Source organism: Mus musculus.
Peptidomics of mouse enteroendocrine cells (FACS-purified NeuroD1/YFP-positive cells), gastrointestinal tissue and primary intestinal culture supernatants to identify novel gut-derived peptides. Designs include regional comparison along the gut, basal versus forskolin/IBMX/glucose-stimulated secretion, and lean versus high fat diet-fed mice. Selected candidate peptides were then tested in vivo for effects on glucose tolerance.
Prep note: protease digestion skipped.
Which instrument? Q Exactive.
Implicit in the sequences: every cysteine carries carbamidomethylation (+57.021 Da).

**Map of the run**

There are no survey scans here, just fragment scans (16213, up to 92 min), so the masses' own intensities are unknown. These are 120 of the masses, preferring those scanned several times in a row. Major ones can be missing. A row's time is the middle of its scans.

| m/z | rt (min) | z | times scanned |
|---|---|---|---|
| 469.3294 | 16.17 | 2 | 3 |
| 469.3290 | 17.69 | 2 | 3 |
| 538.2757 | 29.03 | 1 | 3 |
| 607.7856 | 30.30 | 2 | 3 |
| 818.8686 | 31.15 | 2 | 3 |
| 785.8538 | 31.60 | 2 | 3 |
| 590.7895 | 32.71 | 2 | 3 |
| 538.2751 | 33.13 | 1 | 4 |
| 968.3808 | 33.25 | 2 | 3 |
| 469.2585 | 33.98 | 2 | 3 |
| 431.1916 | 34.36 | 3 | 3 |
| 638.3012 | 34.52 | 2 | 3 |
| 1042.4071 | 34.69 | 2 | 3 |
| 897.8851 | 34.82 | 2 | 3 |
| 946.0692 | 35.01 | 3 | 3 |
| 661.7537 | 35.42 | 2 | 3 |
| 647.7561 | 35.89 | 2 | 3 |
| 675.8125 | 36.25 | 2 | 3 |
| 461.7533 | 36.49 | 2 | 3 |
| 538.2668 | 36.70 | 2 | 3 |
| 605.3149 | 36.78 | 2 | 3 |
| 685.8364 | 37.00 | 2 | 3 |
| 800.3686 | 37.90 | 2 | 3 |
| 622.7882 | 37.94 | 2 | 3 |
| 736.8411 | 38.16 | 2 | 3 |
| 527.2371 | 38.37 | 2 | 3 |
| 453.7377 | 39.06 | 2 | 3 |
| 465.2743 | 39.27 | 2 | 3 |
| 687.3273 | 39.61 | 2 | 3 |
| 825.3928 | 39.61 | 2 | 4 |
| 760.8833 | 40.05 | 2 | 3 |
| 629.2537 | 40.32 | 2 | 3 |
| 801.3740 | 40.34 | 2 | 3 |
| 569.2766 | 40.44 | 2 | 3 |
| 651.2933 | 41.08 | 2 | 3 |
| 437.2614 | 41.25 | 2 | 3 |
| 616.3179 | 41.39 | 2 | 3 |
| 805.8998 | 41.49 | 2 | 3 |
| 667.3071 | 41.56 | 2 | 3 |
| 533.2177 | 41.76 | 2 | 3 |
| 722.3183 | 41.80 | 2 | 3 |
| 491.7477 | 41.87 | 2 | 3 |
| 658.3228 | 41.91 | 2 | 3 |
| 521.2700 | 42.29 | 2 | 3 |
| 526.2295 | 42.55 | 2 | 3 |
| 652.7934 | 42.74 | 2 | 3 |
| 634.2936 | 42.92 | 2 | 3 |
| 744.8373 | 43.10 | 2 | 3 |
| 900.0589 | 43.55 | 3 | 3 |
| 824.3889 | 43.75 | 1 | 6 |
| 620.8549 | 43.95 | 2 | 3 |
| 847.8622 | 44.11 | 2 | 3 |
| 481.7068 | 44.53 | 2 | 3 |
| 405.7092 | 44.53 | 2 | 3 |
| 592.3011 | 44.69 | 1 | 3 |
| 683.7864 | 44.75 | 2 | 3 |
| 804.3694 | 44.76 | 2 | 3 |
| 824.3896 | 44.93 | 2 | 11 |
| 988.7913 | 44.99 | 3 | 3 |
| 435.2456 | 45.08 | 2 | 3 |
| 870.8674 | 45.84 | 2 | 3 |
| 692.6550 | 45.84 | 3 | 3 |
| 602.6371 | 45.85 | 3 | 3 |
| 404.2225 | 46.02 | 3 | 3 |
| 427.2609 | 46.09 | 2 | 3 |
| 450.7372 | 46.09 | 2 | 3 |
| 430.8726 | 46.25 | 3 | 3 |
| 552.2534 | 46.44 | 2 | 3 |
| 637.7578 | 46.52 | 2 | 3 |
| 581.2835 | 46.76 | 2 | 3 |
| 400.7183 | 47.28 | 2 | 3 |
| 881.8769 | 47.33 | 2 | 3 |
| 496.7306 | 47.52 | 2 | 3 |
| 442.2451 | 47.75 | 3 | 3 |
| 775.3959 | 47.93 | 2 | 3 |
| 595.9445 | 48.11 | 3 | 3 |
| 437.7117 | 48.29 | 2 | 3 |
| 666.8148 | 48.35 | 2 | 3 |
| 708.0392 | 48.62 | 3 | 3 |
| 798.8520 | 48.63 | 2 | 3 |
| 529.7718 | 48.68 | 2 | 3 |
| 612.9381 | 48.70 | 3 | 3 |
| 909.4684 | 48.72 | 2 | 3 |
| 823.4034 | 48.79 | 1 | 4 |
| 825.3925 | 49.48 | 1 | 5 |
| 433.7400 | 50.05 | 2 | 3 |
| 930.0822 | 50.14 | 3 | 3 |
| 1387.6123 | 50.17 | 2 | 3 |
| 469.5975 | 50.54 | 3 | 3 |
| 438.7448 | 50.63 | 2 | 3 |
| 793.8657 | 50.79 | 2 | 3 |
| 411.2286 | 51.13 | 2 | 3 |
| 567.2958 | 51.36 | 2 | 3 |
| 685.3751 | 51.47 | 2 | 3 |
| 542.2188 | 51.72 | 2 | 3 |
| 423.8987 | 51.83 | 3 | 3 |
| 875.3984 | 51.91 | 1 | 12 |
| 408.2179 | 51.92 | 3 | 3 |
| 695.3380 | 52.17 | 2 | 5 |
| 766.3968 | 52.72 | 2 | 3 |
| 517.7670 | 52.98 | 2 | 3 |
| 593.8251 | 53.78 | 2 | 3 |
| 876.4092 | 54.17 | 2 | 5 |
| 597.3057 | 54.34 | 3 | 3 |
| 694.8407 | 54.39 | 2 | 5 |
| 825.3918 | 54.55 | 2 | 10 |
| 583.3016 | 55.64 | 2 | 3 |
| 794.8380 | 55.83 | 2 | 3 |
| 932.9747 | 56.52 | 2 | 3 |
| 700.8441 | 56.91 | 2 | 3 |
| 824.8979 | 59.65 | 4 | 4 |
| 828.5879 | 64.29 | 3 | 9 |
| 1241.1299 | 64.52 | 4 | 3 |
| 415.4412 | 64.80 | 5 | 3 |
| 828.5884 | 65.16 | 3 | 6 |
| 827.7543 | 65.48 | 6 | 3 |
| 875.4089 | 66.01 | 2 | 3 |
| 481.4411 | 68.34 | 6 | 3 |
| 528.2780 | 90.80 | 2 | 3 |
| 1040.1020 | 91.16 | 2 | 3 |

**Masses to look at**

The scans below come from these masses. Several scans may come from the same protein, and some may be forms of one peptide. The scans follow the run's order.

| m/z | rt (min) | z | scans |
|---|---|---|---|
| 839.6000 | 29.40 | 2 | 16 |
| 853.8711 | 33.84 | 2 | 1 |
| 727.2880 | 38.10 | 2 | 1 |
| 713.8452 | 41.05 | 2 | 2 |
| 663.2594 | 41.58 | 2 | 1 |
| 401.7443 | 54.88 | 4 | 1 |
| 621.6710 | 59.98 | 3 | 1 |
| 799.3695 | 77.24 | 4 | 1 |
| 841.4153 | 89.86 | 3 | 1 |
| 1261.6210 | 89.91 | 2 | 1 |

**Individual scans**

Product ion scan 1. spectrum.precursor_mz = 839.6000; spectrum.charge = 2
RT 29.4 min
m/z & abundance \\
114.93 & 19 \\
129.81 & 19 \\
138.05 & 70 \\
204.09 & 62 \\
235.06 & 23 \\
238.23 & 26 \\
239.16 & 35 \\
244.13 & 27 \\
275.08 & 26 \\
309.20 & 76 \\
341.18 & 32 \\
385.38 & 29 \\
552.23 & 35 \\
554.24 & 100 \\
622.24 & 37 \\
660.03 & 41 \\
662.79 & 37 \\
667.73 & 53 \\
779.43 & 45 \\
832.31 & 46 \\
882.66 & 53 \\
Assignment: unassigned

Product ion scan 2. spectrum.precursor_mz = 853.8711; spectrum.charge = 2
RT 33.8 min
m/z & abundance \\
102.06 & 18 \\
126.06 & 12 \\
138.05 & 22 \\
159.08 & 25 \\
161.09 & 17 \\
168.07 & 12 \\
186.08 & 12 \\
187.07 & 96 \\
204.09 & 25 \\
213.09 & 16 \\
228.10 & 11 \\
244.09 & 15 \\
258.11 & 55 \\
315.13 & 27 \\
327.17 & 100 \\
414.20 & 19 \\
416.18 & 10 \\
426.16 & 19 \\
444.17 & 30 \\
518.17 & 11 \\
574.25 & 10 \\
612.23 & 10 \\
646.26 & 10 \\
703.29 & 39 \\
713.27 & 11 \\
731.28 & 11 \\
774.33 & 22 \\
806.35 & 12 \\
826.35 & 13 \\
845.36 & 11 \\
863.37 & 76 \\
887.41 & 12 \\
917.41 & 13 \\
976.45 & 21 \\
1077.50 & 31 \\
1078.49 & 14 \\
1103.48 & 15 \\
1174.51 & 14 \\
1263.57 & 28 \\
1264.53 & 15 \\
Assignment: DAAGEGETLGKDGSEEAA
Match confidence: high
Explained peaks: 102.06 (immonium E) | 159.08 (a2) | 161.09 (y2) | 187.07 (b2) | 244.09 (internal GEG) | 258.11 (b3) | 315.13 (b4) | 416.18 (a5) | 426.16 (b5-H2O) | 444.17 (b5) | 612.23 (b7-H2O) | 703.29 (a8) | 713.27 (b8-H2O) | 731.28 (b8) | 806.35 (y8) | 826.35 (b9-H2O) | 845.36 (p-NH3++) | 863.37 (y9) | 976.45 (y10) | 1077.50 (y11) | 1263.57 (y13)

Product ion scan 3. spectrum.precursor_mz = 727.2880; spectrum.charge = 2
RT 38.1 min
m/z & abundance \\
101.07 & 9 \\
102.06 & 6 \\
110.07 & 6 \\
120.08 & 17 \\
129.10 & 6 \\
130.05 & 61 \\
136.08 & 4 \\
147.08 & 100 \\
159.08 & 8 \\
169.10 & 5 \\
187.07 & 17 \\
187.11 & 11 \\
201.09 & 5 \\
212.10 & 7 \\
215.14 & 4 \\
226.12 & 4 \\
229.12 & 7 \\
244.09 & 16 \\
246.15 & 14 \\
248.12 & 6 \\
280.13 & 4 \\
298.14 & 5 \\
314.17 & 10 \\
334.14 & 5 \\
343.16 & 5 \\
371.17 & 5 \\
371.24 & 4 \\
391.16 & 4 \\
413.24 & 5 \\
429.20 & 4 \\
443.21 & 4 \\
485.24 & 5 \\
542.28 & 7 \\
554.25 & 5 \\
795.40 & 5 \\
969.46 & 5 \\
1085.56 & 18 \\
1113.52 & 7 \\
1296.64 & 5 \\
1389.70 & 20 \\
Assignment: GEFDQGSDEENVQ
Match confidence: fairly high
Explained peaks: 101.07 (immonium Q) | 102.06 (immonium E) | 120.08 (immonium F) | 130.05 (y1-NH3) | 147.08 (y1) | 159.08 (a2) | 187.07 (b2) | 229.12 (y2-NH3) | 244.09 (internal DQ) | 246.15 (y2) | 334.14 (b3) | 343.16 (y3-NH3) | 391.16 (internal FDQ)

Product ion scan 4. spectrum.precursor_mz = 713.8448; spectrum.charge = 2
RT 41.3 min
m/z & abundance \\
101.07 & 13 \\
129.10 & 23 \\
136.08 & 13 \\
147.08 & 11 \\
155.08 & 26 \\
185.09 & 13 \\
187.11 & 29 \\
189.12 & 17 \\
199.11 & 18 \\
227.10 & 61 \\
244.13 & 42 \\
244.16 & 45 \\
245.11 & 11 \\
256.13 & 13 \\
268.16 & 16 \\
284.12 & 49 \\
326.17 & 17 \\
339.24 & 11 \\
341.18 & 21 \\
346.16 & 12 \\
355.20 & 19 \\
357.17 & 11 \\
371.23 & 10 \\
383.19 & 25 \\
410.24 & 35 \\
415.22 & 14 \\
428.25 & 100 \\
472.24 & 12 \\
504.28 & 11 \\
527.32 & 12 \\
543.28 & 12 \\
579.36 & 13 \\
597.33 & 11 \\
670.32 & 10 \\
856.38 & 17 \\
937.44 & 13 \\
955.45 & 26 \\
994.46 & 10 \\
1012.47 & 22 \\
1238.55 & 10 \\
Assignment: VAQGQGEGEVGPEVA
Match confidence: fairly high
Explained peaks: 101.07 (immonium Q) | 189.12 (y2) | 415.22 (y4) | 472.24 (y5) | 670.32 (b7) | 856.38 (b9) | 937.44 (b10-H2O) | 955.45 (b10) | 994.46 (b11-H2O) | 1012.47 (b11) | 1238.55 (b13)

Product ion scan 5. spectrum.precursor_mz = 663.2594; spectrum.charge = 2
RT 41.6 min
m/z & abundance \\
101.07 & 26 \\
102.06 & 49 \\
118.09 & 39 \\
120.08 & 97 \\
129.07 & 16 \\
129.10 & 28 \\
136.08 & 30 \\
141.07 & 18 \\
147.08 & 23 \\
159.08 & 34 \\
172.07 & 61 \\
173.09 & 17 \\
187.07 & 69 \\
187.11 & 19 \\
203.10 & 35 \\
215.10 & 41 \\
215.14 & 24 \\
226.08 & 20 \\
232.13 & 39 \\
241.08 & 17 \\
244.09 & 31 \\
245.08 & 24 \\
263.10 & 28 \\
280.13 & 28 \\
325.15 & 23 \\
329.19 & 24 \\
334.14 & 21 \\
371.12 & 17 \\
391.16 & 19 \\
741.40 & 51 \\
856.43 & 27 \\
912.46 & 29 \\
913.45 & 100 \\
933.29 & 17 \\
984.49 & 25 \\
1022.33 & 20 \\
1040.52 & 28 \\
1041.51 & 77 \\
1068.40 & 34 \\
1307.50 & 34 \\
Relative to scan 3, this peptide measures about 128.06 Da lighter. The peaks in common include scan 3's b2 and b3. Moved by the same mass: that scan's y2 to 118.09 (y1 here).
Assignment: GEFDQGSDEENV
Match confidence: fairly high
Explained peaks: 101.07 (immonium Q) | 102.06 (immonium E) | 118.09 (y1) | 120.08 (immonium F) | 159.08 (a2) | 187.07 (b2) | 215.10 (y2-NH3) | 232.13 (y2) | 334.14 (b3) | 391.16 (internal FDQ)

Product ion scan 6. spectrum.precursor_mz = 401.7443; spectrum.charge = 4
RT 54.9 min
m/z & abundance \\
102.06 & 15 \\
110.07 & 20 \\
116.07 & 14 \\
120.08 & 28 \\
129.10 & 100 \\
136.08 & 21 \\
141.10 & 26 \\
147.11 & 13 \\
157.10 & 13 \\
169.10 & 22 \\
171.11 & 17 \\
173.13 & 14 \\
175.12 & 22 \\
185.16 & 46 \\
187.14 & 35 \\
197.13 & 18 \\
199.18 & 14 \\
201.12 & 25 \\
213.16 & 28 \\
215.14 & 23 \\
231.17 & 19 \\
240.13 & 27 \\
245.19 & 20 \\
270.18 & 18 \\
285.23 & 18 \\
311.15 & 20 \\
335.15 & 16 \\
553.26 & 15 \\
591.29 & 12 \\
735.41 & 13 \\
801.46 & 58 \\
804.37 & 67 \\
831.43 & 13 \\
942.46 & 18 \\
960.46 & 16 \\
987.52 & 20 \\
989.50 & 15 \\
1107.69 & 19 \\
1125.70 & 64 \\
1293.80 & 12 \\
Assignment: APAAPAPAEKTPVKKK
Match confidence: fairly high
Explained peaks: 102.06 (immonium E) | 129.10 (y1-H2O) | 141.10 (a2) | 147.11 (y1) | 169.10 (b2) | 240.13 (b3) | 987.52 (b11-H2O) | 1107.69 (y10-H2O) | 1125.70 (y10) | 1293.80 (y12)

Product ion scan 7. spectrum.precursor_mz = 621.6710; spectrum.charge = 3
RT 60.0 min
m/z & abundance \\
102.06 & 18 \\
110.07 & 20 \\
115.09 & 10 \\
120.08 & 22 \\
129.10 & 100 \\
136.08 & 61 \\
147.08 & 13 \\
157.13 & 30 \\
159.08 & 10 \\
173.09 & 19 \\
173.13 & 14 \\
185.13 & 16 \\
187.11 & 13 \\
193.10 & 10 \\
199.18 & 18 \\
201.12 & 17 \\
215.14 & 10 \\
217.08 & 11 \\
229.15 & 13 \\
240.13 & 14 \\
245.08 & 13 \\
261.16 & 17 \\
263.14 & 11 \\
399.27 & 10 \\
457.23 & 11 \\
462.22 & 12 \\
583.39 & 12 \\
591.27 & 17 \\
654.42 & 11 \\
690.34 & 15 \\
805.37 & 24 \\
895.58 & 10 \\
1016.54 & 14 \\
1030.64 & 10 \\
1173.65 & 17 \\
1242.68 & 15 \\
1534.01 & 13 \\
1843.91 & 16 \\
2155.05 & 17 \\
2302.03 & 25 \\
Assignment: ALKKALAAAGYDVEKNNS
Match confidence: fairly high
Explained peaks: 102.06 (immonium E) | 136.08 (immonium Y) | 157.13 (a2) | 185.13 (b2) | 462.22 (y4) | 591.27 (y5) | 690.34 (y6) | 805.37 (y7) | 895.58 (b10) | 1173.65 (b12)

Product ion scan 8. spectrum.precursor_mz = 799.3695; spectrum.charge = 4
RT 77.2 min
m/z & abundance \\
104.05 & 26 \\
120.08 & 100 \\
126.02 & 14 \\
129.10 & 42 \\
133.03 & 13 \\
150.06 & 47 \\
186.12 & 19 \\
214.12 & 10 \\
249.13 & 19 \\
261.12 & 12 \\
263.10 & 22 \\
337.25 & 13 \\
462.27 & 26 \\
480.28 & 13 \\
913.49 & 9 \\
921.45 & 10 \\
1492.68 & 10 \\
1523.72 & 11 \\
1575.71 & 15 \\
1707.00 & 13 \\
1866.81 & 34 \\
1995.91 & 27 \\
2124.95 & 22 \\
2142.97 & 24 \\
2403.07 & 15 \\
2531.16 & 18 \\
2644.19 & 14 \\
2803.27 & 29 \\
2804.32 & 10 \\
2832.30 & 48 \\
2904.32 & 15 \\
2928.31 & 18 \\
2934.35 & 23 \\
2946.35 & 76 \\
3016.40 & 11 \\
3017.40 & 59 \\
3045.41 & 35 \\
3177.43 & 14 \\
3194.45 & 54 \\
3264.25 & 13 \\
Assignment: unassigned

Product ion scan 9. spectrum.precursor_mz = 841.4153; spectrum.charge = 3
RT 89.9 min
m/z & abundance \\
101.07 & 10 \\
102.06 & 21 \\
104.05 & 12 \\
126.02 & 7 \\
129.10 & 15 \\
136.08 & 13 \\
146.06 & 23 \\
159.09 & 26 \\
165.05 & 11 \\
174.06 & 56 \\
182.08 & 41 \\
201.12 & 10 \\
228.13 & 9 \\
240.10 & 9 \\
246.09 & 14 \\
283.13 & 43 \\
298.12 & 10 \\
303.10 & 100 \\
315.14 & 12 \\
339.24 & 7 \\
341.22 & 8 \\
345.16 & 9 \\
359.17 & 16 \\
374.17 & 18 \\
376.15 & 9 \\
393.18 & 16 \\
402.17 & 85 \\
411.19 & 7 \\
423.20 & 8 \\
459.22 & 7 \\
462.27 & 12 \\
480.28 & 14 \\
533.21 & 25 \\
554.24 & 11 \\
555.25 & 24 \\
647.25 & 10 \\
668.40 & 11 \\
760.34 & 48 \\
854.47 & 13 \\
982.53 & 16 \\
Assignment: [Acetyl]-MEVMNLIEQPIKVTEWQQTY
Match confidence: fairly high
Explained peaks: 102.06 (immonium E) | 104.05 (immonium M) | 136.08 (immonium Y) | 146.06 (a1) | 159.09 (immonium W) | 174.06 (b1) | 182.08 (y1) | 201.12 (internal VT) | 228.13 (internal NL) | 246.09 (internal MN) | 283.13 (y2) | 303.10 (b2) | 315.14 (internal WQ) | 339.24 (internal PIK) | 341.22 (internal NLI) | 345.16 (internal VMN) | 359.17 (internal MNL) | 374.17 (a3) | 393.18 (y3-H2O) | 402.17 (b3) | 411.19 (y3) | 533.21 (b4) | 647.25 (b5) | 668.40 (internal PIKVTE) | 760.34 (b6)

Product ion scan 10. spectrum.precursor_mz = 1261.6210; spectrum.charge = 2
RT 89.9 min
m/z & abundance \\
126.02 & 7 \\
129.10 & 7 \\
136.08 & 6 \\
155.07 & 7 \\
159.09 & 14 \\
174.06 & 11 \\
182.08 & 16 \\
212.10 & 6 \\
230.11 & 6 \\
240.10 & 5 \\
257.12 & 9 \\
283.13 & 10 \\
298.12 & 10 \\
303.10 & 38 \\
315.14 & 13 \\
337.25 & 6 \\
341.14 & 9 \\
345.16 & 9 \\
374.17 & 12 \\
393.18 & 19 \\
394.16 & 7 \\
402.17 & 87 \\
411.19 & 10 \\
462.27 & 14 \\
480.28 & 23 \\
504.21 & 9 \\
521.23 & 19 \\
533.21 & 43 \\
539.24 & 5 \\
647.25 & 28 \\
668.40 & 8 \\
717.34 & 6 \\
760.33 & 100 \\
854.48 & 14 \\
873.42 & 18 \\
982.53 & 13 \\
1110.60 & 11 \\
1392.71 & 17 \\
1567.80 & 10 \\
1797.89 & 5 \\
The same neutral mass as scan 9, at another charge and at about the same time. Recurring here: that scan's b2, b3, b4, b5, b6, y1, y2 and y3.
Assignment: [Acetyl]-MEVMNLIEQPIKVTEWQQTY
Match confidence: high
Explained peaks: 136.08 (immonium Y) | 159.09 (immonium W) | 174.06 (b1) | 182.08 (y1) | 212.10 (internal QT-H2O) | 230.11 (internal QT) | 257.12 (internal QQ) | 283.13 (y2) | 303.10 (b2) | 315.14 (internal WQ) | 345.16 (internal VMN) | 374.17 (a3) | 393.18 (y3-H2O) | 394.16 (y3-NH3) | 402.17 (b3) | 411.19 (y3) | 521.23 (y4-H2O) | 533.21 (b4) | 539.24 (y4) | 647.25 (b5) | 668.40 (internal PIKVTE) | 760.33 (b6) | 873.42 (b7) | 1392.71 (y11) | 1567.80 (b13) | 1797.89 (b15)

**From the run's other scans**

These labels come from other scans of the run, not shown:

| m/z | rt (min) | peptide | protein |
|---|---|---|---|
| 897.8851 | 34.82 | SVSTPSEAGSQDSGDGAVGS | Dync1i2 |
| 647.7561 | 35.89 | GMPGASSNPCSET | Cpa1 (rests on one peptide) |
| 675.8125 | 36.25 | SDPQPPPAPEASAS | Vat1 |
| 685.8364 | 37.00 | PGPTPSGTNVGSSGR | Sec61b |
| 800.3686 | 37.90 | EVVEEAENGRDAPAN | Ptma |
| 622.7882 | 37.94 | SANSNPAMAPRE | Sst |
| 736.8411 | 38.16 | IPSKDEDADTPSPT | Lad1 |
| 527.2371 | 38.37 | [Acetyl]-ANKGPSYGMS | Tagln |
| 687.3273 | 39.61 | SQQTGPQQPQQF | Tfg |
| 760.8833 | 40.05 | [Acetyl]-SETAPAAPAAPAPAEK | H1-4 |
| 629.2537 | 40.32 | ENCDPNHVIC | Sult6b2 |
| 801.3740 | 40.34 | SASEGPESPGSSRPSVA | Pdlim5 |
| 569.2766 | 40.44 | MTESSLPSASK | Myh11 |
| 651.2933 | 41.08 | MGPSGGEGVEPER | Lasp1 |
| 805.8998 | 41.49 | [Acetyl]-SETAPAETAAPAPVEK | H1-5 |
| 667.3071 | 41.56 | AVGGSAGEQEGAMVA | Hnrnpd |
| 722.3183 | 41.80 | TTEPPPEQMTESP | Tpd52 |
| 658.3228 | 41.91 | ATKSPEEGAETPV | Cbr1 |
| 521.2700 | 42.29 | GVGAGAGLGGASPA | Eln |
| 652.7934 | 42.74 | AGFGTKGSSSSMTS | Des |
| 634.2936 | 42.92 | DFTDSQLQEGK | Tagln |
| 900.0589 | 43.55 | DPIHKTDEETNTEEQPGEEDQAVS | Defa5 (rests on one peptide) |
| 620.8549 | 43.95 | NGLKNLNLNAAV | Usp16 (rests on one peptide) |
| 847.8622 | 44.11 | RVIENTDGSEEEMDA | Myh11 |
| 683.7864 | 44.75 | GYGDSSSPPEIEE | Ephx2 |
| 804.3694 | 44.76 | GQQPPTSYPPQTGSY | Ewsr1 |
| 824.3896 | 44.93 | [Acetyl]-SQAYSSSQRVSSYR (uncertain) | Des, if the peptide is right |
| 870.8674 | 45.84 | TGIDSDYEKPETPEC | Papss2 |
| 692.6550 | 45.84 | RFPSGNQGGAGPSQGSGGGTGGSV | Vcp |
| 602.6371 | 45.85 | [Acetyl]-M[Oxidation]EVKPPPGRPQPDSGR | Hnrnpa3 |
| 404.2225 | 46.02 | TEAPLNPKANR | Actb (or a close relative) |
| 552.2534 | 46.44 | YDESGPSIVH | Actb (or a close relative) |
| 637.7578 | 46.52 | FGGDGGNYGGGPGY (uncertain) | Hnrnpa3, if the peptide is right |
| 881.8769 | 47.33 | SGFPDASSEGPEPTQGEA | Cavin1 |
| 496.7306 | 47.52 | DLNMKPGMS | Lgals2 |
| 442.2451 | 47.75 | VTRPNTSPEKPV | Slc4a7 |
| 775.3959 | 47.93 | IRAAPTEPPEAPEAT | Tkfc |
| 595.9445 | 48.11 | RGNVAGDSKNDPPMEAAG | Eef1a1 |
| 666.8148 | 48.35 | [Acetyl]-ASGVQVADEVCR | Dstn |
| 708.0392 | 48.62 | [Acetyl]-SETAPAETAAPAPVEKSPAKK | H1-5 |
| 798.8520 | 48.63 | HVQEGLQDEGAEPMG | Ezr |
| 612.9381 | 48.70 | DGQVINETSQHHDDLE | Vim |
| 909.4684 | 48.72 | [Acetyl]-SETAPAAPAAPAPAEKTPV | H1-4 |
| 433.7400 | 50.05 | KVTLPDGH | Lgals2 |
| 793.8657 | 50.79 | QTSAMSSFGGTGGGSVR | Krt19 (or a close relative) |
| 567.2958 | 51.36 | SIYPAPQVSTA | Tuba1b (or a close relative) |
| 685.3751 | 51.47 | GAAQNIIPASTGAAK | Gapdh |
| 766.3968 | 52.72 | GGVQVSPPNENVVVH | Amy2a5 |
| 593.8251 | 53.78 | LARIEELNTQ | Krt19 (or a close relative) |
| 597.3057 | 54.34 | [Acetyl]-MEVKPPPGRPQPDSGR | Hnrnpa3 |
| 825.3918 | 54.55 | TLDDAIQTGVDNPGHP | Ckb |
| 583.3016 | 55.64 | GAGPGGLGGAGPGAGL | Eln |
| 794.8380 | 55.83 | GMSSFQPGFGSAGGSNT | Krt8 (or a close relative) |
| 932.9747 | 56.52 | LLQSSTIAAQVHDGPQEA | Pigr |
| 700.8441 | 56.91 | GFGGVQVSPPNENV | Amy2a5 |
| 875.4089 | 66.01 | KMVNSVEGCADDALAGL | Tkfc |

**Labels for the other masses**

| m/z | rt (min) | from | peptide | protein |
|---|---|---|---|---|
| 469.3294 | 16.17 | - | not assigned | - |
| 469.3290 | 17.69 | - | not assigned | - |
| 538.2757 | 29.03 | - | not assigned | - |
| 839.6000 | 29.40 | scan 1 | not assigned | - |
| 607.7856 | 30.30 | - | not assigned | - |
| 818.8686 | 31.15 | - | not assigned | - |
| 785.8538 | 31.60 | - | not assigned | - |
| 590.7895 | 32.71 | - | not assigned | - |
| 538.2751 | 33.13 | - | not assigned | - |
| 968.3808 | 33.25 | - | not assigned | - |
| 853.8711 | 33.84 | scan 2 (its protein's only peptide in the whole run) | DAAGEGETLGKDGSEEAA | Clic6 (rests on one peptide) |
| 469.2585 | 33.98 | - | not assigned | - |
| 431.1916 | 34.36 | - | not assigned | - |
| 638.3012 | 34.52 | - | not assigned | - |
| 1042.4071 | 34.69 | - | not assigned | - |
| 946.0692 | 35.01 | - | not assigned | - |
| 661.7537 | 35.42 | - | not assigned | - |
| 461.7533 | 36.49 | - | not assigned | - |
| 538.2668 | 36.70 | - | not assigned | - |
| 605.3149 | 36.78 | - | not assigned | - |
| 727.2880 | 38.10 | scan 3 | GEFDQGSDEENVQ | Ctrb1 |
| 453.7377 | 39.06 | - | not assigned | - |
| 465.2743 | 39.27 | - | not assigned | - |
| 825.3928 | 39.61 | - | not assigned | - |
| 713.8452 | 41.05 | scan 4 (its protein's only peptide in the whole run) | VAQGQGEGEVGPEVA | Ndufb7 (rests on one peptide) |
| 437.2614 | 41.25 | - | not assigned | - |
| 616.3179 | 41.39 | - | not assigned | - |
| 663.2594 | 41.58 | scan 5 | GEFDQGSDEENV | Ctrb1 |
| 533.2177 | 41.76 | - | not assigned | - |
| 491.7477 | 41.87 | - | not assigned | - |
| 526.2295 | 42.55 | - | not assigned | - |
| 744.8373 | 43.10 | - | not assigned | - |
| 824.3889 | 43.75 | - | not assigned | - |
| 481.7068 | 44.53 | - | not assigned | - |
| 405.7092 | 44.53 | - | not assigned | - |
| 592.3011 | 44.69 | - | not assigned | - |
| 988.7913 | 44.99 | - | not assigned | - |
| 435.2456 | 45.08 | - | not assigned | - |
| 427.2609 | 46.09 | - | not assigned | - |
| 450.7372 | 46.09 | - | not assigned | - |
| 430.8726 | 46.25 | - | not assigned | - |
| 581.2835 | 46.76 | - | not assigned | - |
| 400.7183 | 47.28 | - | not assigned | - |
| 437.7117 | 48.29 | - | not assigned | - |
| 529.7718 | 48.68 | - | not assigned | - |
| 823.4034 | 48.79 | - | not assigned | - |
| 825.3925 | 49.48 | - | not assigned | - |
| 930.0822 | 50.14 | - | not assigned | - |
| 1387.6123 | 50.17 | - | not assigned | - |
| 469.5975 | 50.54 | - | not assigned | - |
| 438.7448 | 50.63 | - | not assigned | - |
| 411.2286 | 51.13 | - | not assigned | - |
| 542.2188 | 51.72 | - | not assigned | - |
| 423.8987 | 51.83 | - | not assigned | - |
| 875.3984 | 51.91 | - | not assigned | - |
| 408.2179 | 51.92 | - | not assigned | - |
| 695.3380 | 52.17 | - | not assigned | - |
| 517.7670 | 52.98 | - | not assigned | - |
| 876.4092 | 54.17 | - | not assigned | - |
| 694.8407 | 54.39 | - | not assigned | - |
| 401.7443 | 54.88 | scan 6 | APAAPAPAEKTPVKKK | H1-4 |
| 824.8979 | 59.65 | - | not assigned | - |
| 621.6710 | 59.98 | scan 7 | ALKKALAAAGYDVEKNNS | H1-4 (or a close relative) |
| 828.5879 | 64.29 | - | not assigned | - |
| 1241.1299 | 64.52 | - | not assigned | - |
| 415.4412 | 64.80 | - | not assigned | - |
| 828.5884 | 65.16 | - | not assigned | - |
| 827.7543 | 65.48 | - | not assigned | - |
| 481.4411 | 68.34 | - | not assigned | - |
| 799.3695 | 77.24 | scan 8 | not assigned | - |
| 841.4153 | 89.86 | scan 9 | [Acetyl]-MEVMNLIEQPIKVTEWQQTY | Jup |
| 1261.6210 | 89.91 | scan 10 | [Acetyl]-MEVMNLIEQPIKVTEWQQTY | Jup |
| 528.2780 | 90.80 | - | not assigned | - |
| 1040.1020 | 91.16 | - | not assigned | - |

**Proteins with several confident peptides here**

- Scans 3 and 5: 2 peptides of Chymotrypsinogen B (Ctrb1, Q9CR35). These scans cover residues 87-99 of its 263 residues.
- Scans 6 and 7: 2 peptides of Histone H1.4 (H1-4, P43274). These scans cover residues 8-23 and 61-78 of its 219 residues. 1 of the peptides could also come from a close relative.